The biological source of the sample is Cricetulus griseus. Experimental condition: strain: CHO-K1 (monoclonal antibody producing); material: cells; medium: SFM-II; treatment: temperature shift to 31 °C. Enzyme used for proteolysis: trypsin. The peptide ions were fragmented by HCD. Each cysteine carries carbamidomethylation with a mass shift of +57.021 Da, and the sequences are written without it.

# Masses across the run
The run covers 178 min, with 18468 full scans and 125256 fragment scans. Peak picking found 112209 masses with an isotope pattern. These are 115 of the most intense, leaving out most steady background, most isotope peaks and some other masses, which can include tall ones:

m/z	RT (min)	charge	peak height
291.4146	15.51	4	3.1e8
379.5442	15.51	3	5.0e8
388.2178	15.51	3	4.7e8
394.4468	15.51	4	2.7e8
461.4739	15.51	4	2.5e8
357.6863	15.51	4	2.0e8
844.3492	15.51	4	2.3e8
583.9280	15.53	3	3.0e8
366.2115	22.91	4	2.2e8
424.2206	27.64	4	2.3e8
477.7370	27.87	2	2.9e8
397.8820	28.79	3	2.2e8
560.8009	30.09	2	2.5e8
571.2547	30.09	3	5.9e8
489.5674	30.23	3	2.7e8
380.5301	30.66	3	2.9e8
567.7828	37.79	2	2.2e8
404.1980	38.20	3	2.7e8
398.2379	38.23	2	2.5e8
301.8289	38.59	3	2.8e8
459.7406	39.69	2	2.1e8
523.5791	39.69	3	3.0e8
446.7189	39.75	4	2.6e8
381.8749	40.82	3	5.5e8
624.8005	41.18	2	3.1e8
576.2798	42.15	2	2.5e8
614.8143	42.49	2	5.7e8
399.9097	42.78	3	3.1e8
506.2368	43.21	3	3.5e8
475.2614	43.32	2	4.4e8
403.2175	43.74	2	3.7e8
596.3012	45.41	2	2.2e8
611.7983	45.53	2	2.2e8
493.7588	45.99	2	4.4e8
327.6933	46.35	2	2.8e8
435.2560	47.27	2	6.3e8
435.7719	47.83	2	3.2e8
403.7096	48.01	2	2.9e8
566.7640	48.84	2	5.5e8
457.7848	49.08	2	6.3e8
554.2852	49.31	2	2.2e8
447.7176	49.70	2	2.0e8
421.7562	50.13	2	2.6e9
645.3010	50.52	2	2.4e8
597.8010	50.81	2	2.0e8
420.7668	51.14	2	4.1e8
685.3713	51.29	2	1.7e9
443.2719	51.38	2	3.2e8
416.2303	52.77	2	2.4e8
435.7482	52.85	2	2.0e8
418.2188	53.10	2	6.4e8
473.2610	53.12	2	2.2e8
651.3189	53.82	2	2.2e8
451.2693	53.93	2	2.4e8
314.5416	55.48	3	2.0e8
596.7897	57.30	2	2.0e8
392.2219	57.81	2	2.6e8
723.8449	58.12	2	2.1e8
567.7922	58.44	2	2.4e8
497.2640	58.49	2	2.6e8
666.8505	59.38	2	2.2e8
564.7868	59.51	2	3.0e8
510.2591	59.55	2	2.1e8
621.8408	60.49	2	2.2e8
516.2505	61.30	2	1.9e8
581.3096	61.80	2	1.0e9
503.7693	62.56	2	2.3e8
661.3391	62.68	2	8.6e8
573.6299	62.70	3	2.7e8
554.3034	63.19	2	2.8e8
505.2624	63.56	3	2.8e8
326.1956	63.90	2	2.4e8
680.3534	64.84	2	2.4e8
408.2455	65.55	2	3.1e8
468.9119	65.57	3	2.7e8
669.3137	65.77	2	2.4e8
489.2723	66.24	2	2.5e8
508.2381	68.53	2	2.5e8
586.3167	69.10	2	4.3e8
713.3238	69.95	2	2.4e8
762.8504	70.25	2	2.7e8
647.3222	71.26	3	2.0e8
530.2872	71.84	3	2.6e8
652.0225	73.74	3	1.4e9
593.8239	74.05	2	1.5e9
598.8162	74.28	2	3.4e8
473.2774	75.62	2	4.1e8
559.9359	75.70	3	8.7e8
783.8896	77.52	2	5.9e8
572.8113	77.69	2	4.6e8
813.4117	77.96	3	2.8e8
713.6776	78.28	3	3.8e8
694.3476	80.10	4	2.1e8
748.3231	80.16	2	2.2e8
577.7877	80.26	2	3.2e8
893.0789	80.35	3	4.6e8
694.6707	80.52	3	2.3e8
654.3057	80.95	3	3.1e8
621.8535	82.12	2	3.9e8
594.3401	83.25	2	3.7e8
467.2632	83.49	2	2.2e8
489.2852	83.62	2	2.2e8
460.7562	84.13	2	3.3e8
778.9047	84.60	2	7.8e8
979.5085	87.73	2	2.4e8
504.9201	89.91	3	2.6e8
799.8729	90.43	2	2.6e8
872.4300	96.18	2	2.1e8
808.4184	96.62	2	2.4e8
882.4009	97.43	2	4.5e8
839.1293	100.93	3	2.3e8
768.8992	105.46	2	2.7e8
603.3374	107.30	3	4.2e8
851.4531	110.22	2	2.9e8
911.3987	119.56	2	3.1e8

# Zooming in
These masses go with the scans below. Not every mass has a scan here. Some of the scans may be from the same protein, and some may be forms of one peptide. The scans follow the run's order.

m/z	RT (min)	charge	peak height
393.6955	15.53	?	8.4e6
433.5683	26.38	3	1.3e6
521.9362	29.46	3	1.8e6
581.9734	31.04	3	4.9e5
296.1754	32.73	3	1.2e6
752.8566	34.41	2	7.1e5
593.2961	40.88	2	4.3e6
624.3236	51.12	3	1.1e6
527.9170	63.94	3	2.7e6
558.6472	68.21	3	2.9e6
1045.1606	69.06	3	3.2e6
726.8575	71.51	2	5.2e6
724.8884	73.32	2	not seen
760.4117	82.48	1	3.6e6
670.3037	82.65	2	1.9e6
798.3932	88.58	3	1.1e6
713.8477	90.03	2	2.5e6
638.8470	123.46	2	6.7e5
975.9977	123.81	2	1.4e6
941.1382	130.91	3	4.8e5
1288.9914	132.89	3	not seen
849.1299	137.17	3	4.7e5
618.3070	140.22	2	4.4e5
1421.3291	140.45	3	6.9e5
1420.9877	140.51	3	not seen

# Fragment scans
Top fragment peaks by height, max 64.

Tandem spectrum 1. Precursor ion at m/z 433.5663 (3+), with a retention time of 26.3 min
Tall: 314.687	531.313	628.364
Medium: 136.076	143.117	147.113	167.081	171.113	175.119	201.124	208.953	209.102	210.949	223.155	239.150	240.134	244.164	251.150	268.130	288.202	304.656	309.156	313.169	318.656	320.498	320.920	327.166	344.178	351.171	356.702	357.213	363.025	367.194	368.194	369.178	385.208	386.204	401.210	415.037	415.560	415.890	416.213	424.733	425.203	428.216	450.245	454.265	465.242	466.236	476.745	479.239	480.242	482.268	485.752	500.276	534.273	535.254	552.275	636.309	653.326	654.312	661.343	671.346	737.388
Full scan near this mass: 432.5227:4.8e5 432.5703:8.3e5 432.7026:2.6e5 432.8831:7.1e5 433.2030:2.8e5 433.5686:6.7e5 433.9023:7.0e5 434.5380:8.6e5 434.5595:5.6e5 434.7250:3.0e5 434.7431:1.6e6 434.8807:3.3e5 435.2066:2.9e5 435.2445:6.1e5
Annotation: y1 +K at 147.113 | y5 at 531.313 | y6 +P at 628.364 | y6++ at 314.687 | b3 +QKE at 386.204 | b9++ at 476.745 | y7-NH3++ at 356.702 | b2-H2O at 239.150 | b2-NH3 at 240.134 | b3-H2O at 368.194 | b3-NH3 at 369.178 | b4-H2O at 465.242 | b5-H2O at 552.275 | b6-H2O at 653.326 | b6-NH3 at 654.312 | b6-H2O++ at 327.166 | internal SL at 201.124 | internal PSSL at 385.208 | internal PSTPP at 480.242
ID: QKEPSTPPSSLK (very likely)

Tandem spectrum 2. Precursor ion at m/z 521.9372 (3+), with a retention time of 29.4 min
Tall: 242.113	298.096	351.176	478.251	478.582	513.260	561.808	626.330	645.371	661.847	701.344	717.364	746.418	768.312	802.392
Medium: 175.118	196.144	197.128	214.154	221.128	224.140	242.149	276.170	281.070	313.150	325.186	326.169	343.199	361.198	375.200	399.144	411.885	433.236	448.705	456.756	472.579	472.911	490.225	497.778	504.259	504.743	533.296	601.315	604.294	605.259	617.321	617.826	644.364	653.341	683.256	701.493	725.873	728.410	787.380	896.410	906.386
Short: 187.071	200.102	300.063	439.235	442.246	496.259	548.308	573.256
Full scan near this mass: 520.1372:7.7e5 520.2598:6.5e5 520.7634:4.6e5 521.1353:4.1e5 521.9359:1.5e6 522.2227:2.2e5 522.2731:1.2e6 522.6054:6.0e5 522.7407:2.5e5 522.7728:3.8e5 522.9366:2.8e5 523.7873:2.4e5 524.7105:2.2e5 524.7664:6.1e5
Annotation: y1 +R at 175.118 | y6 at 644.364 | y9++ +GHR at 497.778 | y10++ +A at 533.296 | y11++ +G at 561.808 | y12++ +E at 626.330 | y13++ +A at 661.847 | y14++ +Q at 725.873 | b2 +[+42.0106]-AQ at 242.113 | b3 +A at 313.150 | y12-H2O++ at 617.321 | y13-NH3++ at 653.341 | y14-NH3++ at 717.364 | y12-H2O++ isotope at 617.826
ID: [+42.0106]-AQAEGAGHRPLATSR (near certain)
Probable co-eluting peptide: FKYDDAER/2 at m/z 522.24, with b2 at 276.170 | y3 at 375.200 | b3 at 439.235 | y4 at 490.225 | y6 at 768.312 | y7 at 896.410

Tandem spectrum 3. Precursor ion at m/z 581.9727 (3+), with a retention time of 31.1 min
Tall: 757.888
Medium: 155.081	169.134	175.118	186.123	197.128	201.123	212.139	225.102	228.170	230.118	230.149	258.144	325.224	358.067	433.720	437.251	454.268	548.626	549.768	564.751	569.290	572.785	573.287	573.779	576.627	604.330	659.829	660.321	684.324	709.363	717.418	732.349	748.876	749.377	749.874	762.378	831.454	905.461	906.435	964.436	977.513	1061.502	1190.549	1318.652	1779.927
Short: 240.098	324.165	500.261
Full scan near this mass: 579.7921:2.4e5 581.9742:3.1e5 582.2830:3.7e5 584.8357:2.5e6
Annotation: y5 at 604.330 | y6 +L at 717.418 | y7 +N at 831.454 | y9 +DN[+0.9840] at 1061.502 | y10 +E at 1190.549 | y11 +K at 1318.652 | y11++ at 659.829 | y12++ +V at 709.363 | y13++ +P at 757.888 | b2 +TK at 230.149 | y2-H2O at 258.144 | y13-H2O++ at 748.876 | y13-NH3++ at 749.377 | b2-H2O at 212.139 | internal PV-CO at 169.134 | internal PV at 197.128 | internal LS at 201.123 | internal VK at 228.170 | internal KPV at 325.224 | internal PVKE at 454.268 | internal PVKED at 569.290 | internal PVKEDN[+0.9840] at 684.324 | y13-NH3++ isotope at 749.874
ID: TKPVKEDN[+0.9840]NLSLQEK (very likely); TKPVKEDNN[+0.9840]LSLQEK (long shot)

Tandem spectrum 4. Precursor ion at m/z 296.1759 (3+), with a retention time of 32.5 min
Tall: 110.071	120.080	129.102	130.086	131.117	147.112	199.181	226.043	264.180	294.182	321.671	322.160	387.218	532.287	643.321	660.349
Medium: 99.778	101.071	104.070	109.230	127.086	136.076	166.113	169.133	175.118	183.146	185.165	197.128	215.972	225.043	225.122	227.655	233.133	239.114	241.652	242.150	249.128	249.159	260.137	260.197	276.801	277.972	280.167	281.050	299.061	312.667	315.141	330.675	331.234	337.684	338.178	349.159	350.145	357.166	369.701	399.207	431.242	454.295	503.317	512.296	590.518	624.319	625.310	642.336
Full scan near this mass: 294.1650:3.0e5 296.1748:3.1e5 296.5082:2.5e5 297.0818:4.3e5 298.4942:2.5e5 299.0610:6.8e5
Annotation: y1 +K at 147.112 | y2 +F at 294.182 | y3 +H at 431.242 | y4 +T at 532.287 | y5 +Q at 660.349 | y5++ at 330.675 | y6++ +L at 387.218 | y1-H2O at 129.102 | y1-NH3 at 130.086 | y5-H2O at 642.336 | y5-NH3 at 643.321 | y5-H2O++ at 321.671 | y5-NH3++ at 322.160 | a2 at 199.181 | internal TH at 239.114 | internal LQ at 242.150 | Q immonium at 101.071 | H immonium at 110.071 | F immonium at 120.080
ID: LLQTHFK (near certain)

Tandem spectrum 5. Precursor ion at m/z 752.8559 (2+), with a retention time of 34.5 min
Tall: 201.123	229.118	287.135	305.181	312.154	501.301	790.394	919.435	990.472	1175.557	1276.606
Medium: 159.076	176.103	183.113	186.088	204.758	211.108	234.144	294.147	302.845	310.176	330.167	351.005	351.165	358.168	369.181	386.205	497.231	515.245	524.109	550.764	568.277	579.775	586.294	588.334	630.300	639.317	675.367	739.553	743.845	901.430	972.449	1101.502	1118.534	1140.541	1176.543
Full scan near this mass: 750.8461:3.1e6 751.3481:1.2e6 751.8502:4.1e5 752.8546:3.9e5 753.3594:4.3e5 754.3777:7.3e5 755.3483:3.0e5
Annotation: y2 +SK at 234.144 | y3 +A at 305.181 | y5 +PV at 501.301 | y6 +S at 588.334 | y7 +S at 675.367 | y8 +D at 790.394 | y9 +E at 919.435 | y10 +A at 990.472 | y11 +Q at 1118.534 | y12 +G at 1175.557 | y13 +T at 1276.606 | b2 +EV at 229.118 | b3 +T at 330.167 | b5 +GQ at 515.245 | y9-H2O at 901.430 | y11-NH3 at 1101.502 | y11-H2O++ at 550.764 | b2-H2O at 211.108 | b3-H2O at 312.154 | b4-H2O at 369.181 | b5-H2O at 497.231 | b6-H2O at 568.277 | a2 at 201.123 | precursor-H2O++ at 743.845 | internal TG at 159.076 | internal GQ at 186.088 | internal TGQ at 287.135 | internal VTGQ at 386.205
ID: EVTGQAEDSSPVASK (near certain)

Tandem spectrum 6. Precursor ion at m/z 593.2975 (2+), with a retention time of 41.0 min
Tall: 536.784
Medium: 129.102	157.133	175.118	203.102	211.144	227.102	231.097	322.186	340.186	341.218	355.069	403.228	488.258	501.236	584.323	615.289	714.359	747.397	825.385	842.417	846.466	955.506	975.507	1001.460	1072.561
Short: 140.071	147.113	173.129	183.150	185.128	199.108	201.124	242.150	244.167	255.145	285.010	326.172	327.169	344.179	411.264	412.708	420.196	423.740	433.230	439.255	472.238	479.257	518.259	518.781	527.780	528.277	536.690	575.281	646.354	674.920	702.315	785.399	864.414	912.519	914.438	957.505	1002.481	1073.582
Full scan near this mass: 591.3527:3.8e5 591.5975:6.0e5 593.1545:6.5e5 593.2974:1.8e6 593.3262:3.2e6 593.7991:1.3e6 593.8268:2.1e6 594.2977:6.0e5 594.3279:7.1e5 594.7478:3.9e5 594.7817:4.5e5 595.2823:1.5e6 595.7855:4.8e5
Annotation: y1 +K at 147.113 | y2 +P at 244.167 | y3 +P at 341.218 | y5 +NC at 615.289 | y6 +V at 714.359 | y7 +Q at 842.417 | y8 +I at 955.506 | b2 +TE at 231.097 | b3 +I at 344.179 | b4 +Q at 472.238 | y1-H2O at 129.102 | y7-NH3 at 825.385 | b3-H2O at 326.172 | a2 at 203.102
ID: TEIQVNCPPK (near certain)
Probable co-eluting peptide: LPEVTKDVER/2 at m/z 593.33, with y1 at 175.118 | b2 at 211.144 | b3 at 340.186 | y3 at 403.228 | b4 at 439.255 | y4 at 518.259 | y5 at 646.354 | y6 at 747.397 | y7 at 846.466 | y8 at 975.507 | y9 at 1072.561

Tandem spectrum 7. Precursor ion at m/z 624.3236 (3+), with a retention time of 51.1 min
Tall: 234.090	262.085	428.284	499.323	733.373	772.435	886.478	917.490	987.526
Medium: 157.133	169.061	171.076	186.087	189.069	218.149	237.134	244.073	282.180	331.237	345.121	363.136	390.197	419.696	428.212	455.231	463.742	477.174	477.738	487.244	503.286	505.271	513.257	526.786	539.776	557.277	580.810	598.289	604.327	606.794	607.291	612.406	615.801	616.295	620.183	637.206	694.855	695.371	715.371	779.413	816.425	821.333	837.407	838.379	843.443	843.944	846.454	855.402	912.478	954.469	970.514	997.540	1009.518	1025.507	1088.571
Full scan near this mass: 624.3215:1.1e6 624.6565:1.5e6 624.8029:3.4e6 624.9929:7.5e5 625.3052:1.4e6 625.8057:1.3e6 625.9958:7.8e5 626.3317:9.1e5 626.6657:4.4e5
Annotation: y4 at 390.197 | y5 +L at 503.286 | y6 +T at 604.327 | y7 +E at 733.373 | y8 +L at 846.454 | y9 +A at 917.490 | y15++ at 779.413 | y16++ +Q at 843.443 | b2 +AN at 186.087 | b5 +QSR at 557.277 | b8 +PNS at 855.402 | b9 +V at 954.469 | b9++ at 477.738 | b10 +A at 1025.507 | b10++ at 513.257 | b2-NH3 at 169.061 | b8-NH3 at 838.379 | b8-NH3++ at 419.696 | internal SRPN at 455.231 | y16++ isotope at 843.944
ID: ANQSRPNSVALETLGGEK (near certain)

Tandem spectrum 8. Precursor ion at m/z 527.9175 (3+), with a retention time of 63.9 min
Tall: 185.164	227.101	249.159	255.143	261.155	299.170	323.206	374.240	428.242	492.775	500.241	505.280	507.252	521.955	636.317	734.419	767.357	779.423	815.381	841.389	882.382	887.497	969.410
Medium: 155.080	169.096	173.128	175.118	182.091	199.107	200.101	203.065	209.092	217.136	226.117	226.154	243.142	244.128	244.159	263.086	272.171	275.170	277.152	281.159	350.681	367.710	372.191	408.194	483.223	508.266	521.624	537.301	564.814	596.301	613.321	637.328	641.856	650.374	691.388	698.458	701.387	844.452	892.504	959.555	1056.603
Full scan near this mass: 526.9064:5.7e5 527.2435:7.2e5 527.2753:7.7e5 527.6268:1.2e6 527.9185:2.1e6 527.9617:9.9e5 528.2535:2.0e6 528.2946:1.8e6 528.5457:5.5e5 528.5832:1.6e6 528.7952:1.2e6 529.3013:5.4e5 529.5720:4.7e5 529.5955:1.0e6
Annotation: y2 +NK at 261.155 | y3 +I at 374.240 | y4 +M at 505.280 | y5 +M at 636.317 | y6 +M at 767.357 | y7 +D at 882.382 | y8 +S at 969.410 | b2 +NK at 243.142 | b3 +E at 372.191 | b4 +Q at 500.241 | b5 +L at 613.321 | b6++ +S at 350.681 | b7 +D at 815.381 | b7++ at 408.194 | y2-NH3 at 244.128 | b2-NH3 at 226.117 | b4-NH3 at 483.223 | b5-NH3 at 596.301
ID: NKEQLSDMMMINK (near certain)

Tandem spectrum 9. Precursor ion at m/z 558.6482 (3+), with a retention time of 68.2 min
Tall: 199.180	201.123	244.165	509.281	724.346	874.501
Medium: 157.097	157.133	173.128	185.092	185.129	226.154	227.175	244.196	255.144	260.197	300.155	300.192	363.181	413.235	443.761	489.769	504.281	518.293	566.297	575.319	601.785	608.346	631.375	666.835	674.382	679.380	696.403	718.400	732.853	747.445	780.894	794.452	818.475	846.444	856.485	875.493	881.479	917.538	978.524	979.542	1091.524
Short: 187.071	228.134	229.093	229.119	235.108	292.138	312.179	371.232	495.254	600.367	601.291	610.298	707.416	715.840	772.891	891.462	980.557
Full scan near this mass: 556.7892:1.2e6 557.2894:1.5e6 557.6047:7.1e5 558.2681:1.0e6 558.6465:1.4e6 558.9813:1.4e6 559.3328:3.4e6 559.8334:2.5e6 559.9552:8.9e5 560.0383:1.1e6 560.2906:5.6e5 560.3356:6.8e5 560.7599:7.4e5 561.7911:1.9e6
Annotation: y5 at 509.281 | y5++ at 255.144 | y6 +V at 608.346 | y7 +V at 707.416 | y8 +S at 794.452 | y9 +S at 881.479 | y10 +P at 978.524 | y10++ at 489.769 | y13++ +LGL at 631.375 | b2 +LA at 185.129 | b8 at 696.403 | y2-NH3 at 201.123 | b7-NH3 at 566.297 | b8-NH3 at 679.380 | a2 at 157.133 | internal GGL at 228.134 | internal NGG at 229.093 | internal PGH at 292.138
ID: LANGGLGLPSSVVPGHAK (very likely)
Probable co-eluting peptide: SLVAFLKDPK/2 at m/z 559.33, with y2 at 244.165 | b3 at 300.192 | b5 at 518.293 | y5 at 600.367 | y7 at 818.475 | b8 at 874.501 | y8 at 917.538

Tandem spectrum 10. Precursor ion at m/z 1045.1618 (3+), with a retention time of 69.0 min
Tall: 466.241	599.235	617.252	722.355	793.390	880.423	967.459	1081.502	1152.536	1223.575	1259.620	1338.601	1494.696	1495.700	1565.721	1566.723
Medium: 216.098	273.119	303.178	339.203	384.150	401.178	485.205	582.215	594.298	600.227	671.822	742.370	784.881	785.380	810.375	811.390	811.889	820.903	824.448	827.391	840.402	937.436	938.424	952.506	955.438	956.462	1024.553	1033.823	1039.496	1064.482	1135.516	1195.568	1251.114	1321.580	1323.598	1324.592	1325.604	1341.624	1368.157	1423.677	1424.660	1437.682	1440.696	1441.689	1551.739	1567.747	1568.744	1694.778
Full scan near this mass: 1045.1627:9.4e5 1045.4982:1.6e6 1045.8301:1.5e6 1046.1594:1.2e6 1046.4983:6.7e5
Annotation: y2 +QR at 303.178 | y3 +Y at 466.241 | y4 +Q at 594.298 | y5 +Q at 722.355 | y6 +A at 793.390 | y7 +S at 880.423 | y8 +S at 967.459 | y9 +N at 1081.502 | y10 +A at 1152.536 | y11 +A at 1223.575 | y12 +D at 1338.601 | y13 +V at 1437.682 | y14 +G at 1494.696 | y15 +A at 1565.721 | b2 +QS at 216.098 | b3 +G at 273.119 | b4 +Q at 401.178 | b6 +TD at 617.252 | b8 +PL at 827.391 | b9 +Q at 955.438 | b12 +KEE at 1341.624 | b13 +V at 1440.696 | b14 +Q at 1568.744 | b14++ at 784.881 | y9-NH3 at 1064.482 | y10-NH3 at 1135.516 | y12-NH3 at 1321.580 | b4-NH3 at 384.150 | b5-NH3 at 485.205 | b6-H2O at 599.235 | b6-NH3 at 600.227 | b9-H2O at 937.436 | b9-NH3 at 938.424 | b11-NH3 at 1195.568 | b12-NH3 at 1324.592 | b13-NH3 at 1423.677 | b14-NH3 at 1551.739 | b15-H2O++ at 811.390 | b15-NH3++ at 811.889 | b16-NH3++ at 840.402 | b26-H2O++ at 1325.604 | precursor-NH3+++ at 1039.496 | internal PLQ at 339.203 | b14++ isotope at 785.380 | b13 isotope at 1441.689 | y14 isotope at 1495.700 | y15 isotope at 1566.723
ID: QSGQTDPLQKEEVQAGVDAANSSAQQYQR (near certain)

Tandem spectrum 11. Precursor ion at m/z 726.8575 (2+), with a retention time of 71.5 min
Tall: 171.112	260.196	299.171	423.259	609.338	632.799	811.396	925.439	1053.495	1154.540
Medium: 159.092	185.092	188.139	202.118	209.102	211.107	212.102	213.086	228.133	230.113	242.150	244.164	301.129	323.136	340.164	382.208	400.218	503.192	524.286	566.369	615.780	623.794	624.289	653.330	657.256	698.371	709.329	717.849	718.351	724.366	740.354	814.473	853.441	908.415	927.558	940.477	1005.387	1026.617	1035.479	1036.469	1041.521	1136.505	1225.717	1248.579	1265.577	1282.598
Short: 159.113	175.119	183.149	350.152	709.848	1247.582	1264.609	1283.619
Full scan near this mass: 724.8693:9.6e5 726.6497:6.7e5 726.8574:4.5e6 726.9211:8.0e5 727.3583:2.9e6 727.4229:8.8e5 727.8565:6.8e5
Annotation: y2 +LK at 260.196 | y3 +Y at 423.259 | y4 +W at 609.338 | y5 +D at 724.366 | y6 +S at 811.396 | y7 +N at 925.439 | y8 +Q at 1053.495 | y9 +T at 1154.540 | y10 +Q at 1282.598 | b2 +GL at 171.112 | b3 +Q at 299.171 | b4 +T at 400.218 | y7-NH3 at 908.415 | y8-H2O at 1035.479 | y8-NH3 at 1036.469 | y10-NH3 at 1265.577 | y10-H2O++ at 632.799 | b4-H2O at 382.208 | precursor-H2O++ at 717.849 | internal QT-CO at 202.118 | internal QT-H2O at 212.102 | internal QT at 230.113 | internal LQ at 242.150 | W immonium at 159.092 | precursor-H2O++ isotope at 718.351
ID: GLQTQNSDWYLK (near certain)

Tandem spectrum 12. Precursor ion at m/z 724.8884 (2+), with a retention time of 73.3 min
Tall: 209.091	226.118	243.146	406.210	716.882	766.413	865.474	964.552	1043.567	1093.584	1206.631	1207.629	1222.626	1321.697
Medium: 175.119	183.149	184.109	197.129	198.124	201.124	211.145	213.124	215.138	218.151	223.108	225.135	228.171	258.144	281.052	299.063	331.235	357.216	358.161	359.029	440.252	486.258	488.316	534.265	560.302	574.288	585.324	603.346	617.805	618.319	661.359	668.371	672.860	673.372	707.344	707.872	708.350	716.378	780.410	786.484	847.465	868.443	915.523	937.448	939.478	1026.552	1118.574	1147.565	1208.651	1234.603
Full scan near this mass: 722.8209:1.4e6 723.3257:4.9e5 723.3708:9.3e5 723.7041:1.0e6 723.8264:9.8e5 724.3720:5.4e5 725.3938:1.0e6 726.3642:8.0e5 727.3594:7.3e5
Annotation: y2 +AK at 218.151 | y3 +I at 331.235 | y5 +ND at 560.302 | y7 +LI at 786.484 | y8 +E at 915.523 | y9 +Q at 1043.567 | y10 +Y at 1206.631 | b2 +NK at 243.146 | b3 +Y at 406.210 | b4 +Q at 534.265 | y2-NH3 at 201.124 | y9-NH3 at 1026.552 | b2-H2O at 225.135 | b2-NH3 at 226.118 | precursor-NH3++ at 716.378 | precursor-NH3++ isotope at 716.882 | y10 isotope at 1207.629
ID: NKYQELINDIAK (near certain)
Probable co-eluting peptide: KVEEVVYDLSIR/2 at m/z 725.40, with y1 at 175.119 | b2 at 228.171 | b3 at 357.216 | b4 at 486.258 | y4 at 488.316 | b5 at 585.324 | y5 at 603.346 | y6 at 766.413 | y7 at 865.474 | y8 at 964.552 | y9 at 1093.584 | y10 at 1222.626 | y11 at 1321.697

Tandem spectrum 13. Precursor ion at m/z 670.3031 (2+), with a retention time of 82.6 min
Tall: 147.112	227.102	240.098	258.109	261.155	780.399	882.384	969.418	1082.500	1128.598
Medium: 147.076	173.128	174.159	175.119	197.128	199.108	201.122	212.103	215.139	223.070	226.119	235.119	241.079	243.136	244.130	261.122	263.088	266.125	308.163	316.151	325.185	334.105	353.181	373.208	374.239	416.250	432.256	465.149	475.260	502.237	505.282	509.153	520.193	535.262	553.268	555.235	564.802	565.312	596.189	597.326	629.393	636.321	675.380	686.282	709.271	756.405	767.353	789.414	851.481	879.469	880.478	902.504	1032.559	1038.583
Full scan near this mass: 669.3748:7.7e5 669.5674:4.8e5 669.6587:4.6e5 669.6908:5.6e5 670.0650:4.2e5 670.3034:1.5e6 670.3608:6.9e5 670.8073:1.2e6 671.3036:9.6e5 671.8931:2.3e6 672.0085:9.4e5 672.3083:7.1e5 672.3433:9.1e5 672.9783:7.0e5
Compared with scan 8, this peptide measures about 242.14 Da lighter. The peaks in common include scan 8's y2, y3, y4, y5, y6, y7 and y8. Shifted by that mass: that scan's b4 to 258.109 (b2 here).
Annotation: y1 +K at 147.112 | y2 +N at 261.155 | y3 +I at 374.239 | y4 +M at 505.282 | y5 +M at 636.321 | y6 +M at 767.353 | y7 +D at 882.384 | y8 +S at 969.418 | y9 +L at 1082.500 | b2 +EQ at 258.109 | y2-NH3 at 244.130 | b2-H2O at 240.098 | b2-NH3 at 241.079 | b3-H2O at 353.181 | b5-H2O at 555.235 | b6-H2O at 686.282 | internal LS-CO at 173.128 | internal LS at 201.122 | internal MM at 263.088 | internal LSD at 316.151 | internal SDM at 334.105 | internal SDMM at 465.149 | internal DMMM at 509.153
ID: EQLSDMMMINK (near certain)

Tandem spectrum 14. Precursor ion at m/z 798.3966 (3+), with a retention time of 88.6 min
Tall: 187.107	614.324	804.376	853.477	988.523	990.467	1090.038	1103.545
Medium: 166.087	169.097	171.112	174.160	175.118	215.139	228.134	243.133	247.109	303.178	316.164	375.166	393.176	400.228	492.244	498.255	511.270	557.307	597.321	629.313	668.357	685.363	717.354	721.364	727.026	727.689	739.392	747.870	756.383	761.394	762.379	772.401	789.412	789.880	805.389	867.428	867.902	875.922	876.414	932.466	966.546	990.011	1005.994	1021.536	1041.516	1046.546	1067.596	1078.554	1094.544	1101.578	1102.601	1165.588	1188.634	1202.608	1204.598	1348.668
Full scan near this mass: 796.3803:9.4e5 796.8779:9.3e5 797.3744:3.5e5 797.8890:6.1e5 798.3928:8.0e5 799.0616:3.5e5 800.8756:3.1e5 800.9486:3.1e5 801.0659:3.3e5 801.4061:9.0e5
Annotation: y1 +R at 175.118 | y3 +WH at 498.255 | y4 +V at 597.321 | y5 +A at 668.357 | y6 +A at 739.392 | y9 +PGQ at 1021.536 | y9++ at 511.270 | y10 +G at 1078.554 | y11 +S at 1165.588 | y14++ +SQN at 747.870 | y16++ +QQ at 875.922 | y17++ +L at 932.466 | y18++ +F at 1005.994 | y19++ +A at 1041.516 | y20++ +P at 1090.038 | y20+++ at 727.026 | a2 at 187.107 | internal PAF at 316.164 | internal PAFLQ at 557.307 | internal PAFLQQ at 685.363
ID: DVPAFLQQSQNSGPGQAAVWHR (near certain)
Probable co-eluting peptide: YTQVLWSGLEDQR/2 at m/z 797.89, with y2 at 303.178 | b3 at 393.176 | b4 at 492.244 | y6 at 717.354 | y8 at 990.467 | y9 at 1103.545 | y10 at 1202.608

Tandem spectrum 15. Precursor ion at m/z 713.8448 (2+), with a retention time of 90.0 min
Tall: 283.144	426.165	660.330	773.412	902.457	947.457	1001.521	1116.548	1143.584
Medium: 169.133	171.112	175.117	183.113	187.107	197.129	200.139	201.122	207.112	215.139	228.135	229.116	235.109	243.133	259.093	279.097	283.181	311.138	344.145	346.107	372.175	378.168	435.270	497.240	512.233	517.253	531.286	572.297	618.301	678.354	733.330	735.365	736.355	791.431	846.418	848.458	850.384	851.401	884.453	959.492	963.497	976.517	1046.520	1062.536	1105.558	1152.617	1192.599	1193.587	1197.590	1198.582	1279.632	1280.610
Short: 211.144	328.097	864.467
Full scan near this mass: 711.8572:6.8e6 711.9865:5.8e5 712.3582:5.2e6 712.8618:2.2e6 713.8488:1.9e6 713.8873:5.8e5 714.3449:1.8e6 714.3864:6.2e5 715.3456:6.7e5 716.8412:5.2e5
Annotation: y1 +R at 175.117 | y4 +NLE at 531.286 | y5 +E at 660.330 | y6 +L at 773.412 | y7 +E at 902.457 | y8 +V at 1001.521 | y9 +D at 1116.548 | b2 +FY at 311.138 | b3 +D at 426.165 | a2 at 283.144 | internal NL-CO at 200.139 | internal VE-CO at 201.122 | internal EL-CO at 215.139 | internal NL at 228.135 | internal VE at 229.116 | internal EL at 243.133 | internal YD at 279.097 | internal DVE at 344.145 | internal ELE at 372.175 | internal YDV at 378.168
ID: FYDVELENLER (near certain)

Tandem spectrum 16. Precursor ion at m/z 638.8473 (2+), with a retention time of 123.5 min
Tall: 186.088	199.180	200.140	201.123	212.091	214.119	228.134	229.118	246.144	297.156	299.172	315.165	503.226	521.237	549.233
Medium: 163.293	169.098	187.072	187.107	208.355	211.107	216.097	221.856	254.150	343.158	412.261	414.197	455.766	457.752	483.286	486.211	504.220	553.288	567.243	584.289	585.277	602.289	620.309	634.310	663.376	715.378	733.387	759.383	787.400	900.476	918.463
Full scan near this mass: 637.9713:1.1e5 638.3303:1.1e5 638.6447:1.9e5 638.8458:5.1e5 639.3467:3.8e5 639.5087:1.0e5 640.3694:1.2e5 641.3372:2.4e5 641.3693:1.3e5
Annotation: y2 +NL at 246.144 | b2 +VN at 214.119 | b3 +T at 315.165 | b6 +FSA at 620.309 | b7 +L at 733.387 | b9 +AN at 918.463 | y2-H2O at 228.134 | y2-NH3 at 229.118 | b3-H2O at 297.156 | b6-H2O at 602.289 | b7-H2O at 715.378 | b8-NH3 at 787.400 | internal LAN at 299.172
ID: VNTFSALANINL (near certain)

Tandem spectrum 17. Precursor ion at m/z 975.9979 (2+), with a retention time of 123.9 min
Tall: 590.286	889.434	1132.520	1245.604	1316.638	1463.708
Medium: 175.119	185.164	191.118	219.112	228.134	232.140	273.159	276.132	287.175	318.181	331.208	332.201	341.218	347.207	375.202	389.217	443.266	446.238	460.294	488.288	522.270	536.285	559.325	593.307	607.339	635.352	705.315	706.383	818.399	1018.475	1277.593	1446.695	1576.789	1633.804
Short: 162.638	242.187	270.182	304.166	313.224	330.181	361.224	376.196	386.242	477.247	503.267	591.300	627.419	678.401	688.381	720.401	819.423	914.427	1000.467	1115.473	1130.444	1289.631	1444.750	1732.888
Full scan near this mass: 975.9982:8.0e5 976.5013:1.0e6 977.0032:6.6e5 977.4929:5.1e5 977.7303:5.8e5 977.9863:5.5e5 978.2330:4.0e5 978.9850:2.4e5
Annotation: y1 +R at 175.119 | y2 +G at 232.140 | y3 +V at 331.208 | y4 +D at 446.238 | y6 +SG at 590.286 | y7 +D at 705.315 | y8 +I at 818.399 | y9 +A at 889.434 | y10 +E at 1018.475 | y11 +N at 1132.520 | y12 +I at 1245.604 | y13 +A at 1316.638 | y14 +F at 1463.708 | y15 +I at 1576.789 | y16 +G at 1633.804 | y17 +V at 1732.888 | b2 +FA at 219.112 | b3 +V at 318.181 | b4 +G at 375.202 | b5 +I at 488.288 | b6 +F at 635.352 | b7 +A at 706.383 | y10-H2O at 1000.467 | y14-NH3 at 1446.695 | b7-H2O at 688.381 | a2 at 191.118 | a4 at 347.207 | a5 at 460.294 | a7 at 678.401 | internal IN at 228.134 | internal VGI at 270.182 | internal AVGI at 341.218 | internal GIFA at 389.217
ID: FAVGIFAINEAIDSGDVGR (near certain)

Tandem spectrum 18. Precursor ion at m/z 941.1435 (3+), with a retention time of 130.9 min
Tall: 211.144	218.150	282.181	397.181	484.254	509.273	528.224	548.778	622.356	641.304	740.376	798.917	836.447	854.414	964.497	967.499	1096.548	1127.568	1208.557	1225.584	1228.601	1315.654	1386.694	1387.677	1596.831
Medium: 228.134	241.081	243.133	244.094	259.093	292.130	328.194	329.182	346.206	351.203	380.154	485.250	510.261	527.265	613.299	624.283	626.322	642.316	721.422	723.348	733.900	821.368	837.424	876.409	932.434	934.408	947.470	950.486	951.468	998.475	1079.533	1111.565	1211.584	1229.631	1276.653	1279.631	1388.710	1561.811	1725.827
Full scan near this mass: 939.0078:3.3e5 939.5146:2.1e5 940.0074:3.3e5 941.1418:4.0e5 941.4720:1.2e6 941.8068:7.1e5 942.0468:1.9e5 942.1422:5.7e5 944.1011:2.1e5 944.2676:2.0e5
Annotation: y2 +AK at 218.150 | y3 +Q at 346.206 | y4 +Y at 509.273 | y5 +L at 622.356 | y6 +V at 721.422 | y7 +D at 836.447 | y8 +Q at 964.497 | y9 +Y at 1127.568 | y10 +T at 1228.601 | y11 +S at 1315.654 | y12 +A at 1386.694 | y14 +PL at 1596.831 | y14++ at 798.917 | b4 at 397.181 | b5 +M at 528.224 | b6 +L at 641.304 | b7 +V at 740.376 | b8 +N at 854.414 | b9 +L at 967.499 | b10 +E at 1096.548 | b11 +E at 1225.584 | y3-H2O at 328.194 | y3-NH3 at 329.182 | y8-NH3 at 947.470 | y10-NH3 at 1211.584 | b4-NH3 at 380.154 | b6-NH3 at 624.283 | b7-NH3 at 723.348 | b9-NH3 at 950.486 | b10-NH3 at 1079.533 | b11-NH3 at 1208.557 | internal PL at 211.144 | internal NL at 228.134 | internal EE-H2O at 241.081 | internal LE at 243.133 | internal QD at 244.094 | internal EE at 259.093 | internal PLA at 282.181 | internal YQ at 292.130 | internal PNAML at 527.265
ID: NPNAMLVNLEEPLASTYQDVLYQAK (very likely)

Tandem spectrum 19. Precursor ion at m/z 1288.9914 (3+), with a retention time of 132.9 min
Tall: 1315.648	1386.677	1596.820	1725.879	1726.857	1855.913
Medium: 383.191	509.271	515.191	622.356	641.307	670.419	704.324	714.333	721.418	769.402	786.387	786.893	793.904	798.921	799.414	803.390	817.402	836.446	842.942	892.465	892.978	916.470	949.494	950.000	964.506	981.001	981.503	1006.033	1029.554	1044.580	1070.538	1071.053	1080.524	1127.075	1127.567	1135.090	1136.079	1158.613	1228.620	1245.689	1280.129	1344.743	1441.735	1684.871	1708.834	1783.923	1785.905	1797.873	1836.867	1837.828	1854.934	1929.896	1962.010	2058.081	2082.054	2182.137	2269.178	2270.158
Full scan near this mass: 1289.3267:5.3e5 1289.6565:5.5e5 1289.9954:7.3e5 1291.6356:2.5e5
Compared with scan 18, the neutral mass is about 1043.54 Da heavier. Recurring here: scan 18's y7, y8, y9, y10, y11, y12, y14 and y14++. Moved by the same mass: scan 18's b6 to 1684.871 (b16 here), b7 to 1783.923 (b17 here).
Annotation: y4 at 509.271 | y5 +L at 622.356 | y6 +V at 721.418 | y7 +D at 836.446 | y8 +Q at 964.506 | y9 +Y at 1127.567 | y10 +T at 1228.620 | y11 +S at 1315.648 | y12 +A at 1386.677 | y14 +PL at 1596.820 | y14++ at 798.921 | y15 +E at 1725.879 | y16 +E at 1854.934 | y18 +NL at 2082.054 | b4 at 383.191 | b8 at 803.390 | b9 +L at 916.470 | b10 +K at 1044.580 | b11 +N at 1158.613 | b15++ at 786.387 | b16 +L at 1684.871 | b16++ at 842.942 | b17 +V at 1783.923 | b17++ at 892.465 | b18++ +N at 949.494 | b19++ +L at 1006.033 | b20++ +E at 1070.538 | b21 +E at 2269.178 | b21++ at 1135.090 | y15-NH3 at 1708.834 | y16-H2O at 1836.867 | b7-H2O at 714.333 | b15++ isotope at 786.893 | b18++ isotope at 950.000
ID: VPADTFTALKNPNAMLVNLEEPLASTYQDVLYQAK (near certain)

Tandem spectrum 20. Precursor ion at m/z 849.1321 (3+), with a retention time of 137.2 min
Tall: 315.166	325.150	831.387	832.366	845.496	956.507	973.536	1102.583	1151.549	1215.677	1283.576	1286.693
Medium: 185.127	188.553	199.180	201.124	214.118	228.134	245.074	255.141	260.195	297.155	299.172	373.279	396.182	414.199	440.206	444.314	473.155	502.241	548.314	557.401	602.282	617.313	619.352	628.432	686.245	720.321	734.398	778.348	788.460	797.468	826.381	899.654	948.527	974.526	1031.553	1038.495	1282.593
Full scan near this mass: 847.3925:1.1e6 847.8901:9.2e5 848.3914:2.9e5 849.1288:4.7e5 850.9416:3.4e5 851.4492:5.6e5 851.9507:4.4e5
Annotation: y2 +LK at 260.195 | y3 +L at 373.279 | y4 +A at 444.314 | y5 +L at 557.401 | y6 +A at 628.432 | y7 +C at 788.460 | y8 +G at 845.496 | y9 +Q at 973.536 | y10 +E at 1102.583 | y11 +L at 1215.677 | y12 +A at 1286.693 | b2 +VN at 214.118 | b3 +T at 315.166 | b10 at 1031.553 | y9-NH3 at 956.507 | b3-H2O at 297.155 | b6-H2O at 602.282 | internal AL at 185.127 | internal NI at 228.134 | internal LAN at 299.172
ID: VNTFSALANINLALEQGCALALLK at M+1 (near certain)

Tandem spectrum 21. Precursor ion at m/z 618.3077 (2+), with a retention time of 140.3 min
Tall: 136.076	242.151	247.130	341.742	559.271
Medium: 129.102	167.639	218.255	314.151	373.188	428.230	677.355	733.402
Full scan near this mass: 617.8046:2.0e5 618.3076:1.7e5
Annotation: y2 +LD at 247.130 | y6 at 677.355 | b2 +QL at 242.151 | b3 +W at 428.230 | b4 +M at 559.271
ID: QLWMPFSVLD (very likely)

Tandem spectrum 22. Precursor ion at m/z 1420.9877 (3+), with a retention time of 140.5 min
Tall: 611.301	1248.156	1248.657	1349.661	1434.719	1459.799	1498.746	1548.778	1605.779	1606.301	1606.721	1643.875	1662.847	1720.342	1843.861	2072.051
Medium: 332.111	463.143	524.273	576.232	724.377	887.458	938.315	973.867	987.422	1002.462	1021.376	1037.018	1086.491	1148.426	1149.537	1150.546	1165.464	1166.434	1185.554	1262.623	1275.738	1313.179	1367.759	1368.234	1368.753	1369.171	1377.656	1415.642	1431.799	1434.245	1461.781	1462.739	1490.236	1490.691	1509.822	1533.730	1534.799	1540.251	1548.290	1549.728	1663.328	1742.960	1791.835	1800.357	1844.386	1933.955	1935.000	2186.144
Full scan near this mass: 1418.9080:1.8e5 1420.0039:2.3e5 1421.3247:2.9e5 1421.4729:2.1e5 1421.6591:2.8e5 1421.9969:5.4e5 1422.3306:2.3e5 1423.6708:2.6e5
Annotation: y4 at 524.273 | y5 +S at 611.301 | y6 +I at 724.377 | y7 +Y at 887.458 | y8 +D at 1002.462 | y9 +F at 1149.537 | y10 +L at 1262.623 | y11 +S at 1349.661 | y12 +L at 1462.739 | y14 +EA at 1662.847 | y17 +GTL at 1933.955 | y22++ at 1248.156 | y25++ +NEE at 1434.245 | y26++ +E at 1498.746 | y27++ +V at 1548.290 | y28++ +D at 1605.779 | b5 at 576.232 | b8 +SCD at 938.315 | b10 +LD at 1166.434 | y26-NH3++ at 1490.236 | b10-H2O at 1148.426 | y9 isotope at 1150.546 | y22++ isotope at 1248.657 | y27++ isotope at 1548.778
ID: LMSDESCDLDVENEEPLTLHGTLEALSLFDYISTFEK (near certain)

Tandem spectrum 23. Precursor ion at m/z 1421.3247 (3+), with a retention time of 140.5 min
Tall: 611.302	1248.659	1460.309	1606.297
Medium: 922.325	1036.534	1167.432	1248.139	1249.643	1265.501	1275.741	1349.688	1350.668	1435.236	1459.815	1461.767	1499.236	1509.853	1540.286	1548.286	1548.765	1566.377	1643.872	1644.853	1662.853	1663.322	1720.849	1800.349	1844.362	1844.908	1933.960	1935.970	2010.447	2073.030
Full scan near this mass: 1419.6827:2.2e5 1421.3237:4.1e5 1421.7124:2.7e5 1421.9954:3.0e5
Annotation: y5 at 611.302 | y11 at 1349.688 | y14 +EAL at 1662.853 | y17 +GTL at 1933.960 | y22++ at 1248.139 | y26++ at 1499.236 | y27++ +V at 1548.765 | y28++ +D at 1606.297 | y31++ +CDL at 1800.349 | b11 at 1265.501 | y27-NH3++ at 1540.286
ID: LMSDESCDLDVEN[+0.9840]EEPLTLHGTLEALSLFDYISTFEK (toss-up); LMSDESCDLDVENEEPLTLHGTLEALSLFDYISTFEK at M+1 (long shot)

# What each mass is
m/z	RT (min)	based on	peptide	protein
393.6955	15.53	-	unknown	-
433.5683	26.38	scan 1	QKEPSTPPSSLK	Ftsj3
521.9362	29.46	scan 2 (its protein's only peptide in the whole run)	[+42.0106]-AQAEGAGHRPLATSR	Vesicle transport protein USE1 (G3H4F4) (rests on one peptide)
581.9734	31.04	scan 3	TKPVKEDN[+0.9840]NLSLQEK (site uncertain)	Iqgap1
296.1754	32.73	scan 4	LLQTHFK	Sec23ip
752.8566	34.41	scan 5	EVTGQAEDSSPVASK	Stk10
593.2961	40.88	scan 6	TEIQVNCPPK	Synaptophysin like 1 (A0A8C2MJ11)
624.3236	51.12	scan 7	ANQSRPNSVALETLGGEK	Stk10
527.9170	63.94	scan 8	NKEQLSDMMMINK	Iqgap1
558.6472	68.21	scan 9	LANGGLGLPSSVVPGHAK	Stk10
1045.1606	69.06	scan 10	QSGQTDPLQKEEVQAGVDAANSSAQQYQR	Iqgap1
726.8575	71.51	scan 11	GLQTQNSDWYLK	Iqgap1
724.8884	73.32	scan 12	NKYQELINDIAK	Iqgap1
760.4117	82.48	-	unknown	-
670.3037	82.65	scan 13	EQLSDMMMINK	Iqgap1
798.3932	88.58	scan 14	DVPAFLQQSQNSGPGQAAVWHR	Psmd13
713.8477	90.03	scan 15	FYDVELENLER	Stk10
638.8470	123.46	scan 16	VNTFSALANINL	Iqgap1
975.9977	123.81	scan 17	FAVGIFAINEAIDSGDVGR	Iqgap1
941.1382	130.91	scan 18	NPNAMLVNLEEPLASTYQDVLYQAK	Iqgap1
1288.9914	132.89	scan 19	VPADTFTALKNPNAMLVNLEEPLASTYQDVLYQAK	Iqgap1
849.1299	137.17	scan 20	VNTFSALANINLALEQGCALALLK at M+1	Iqgap1
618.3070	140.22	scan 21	QLWMPFSVLD	Sec23ip
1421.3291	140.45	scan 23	LMSDESCDLDVEN[+0.9840]EEPLTLHGTLEALSLFDYISTFEK (only a guess)	Sec23ip, if the peptide is right
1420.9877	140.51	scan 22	LMSDESCDLDVENEEPLTLHGTLEALSLFDYISTFEK	Sec23ip

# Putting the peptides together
- Scans 3, 8, 10, 11, 12, 13, 16, 17, 18, 19 and 20: 11 peptides of Ras GTPase-activating-like protein IQGAP1 (Iqgap1, A0A8C2MPD4). These scans cover residues 232-266, 303-326, 337-348, 359-387, 623-641, 941-953, 1441-1455 and 1476-1487 of its 1657 residues.
- Scans 4, 21 and 22: 3 peptides of SEC23-interacting protein isoform X1 (Sec23ip, A0A8C2MIY7). These scans cover residues 280-289, 475-481 and 628-664 of its 996 residues. Scan 23 may belong here too.
- Scans 5, 7, 9 and 15: 4 peptides of non-specific serine/threonine protein kinase (Stk10, A0A9J7GAF4). These scans cover residues 432-446, 450-485 and 611-621 of its 970 residues.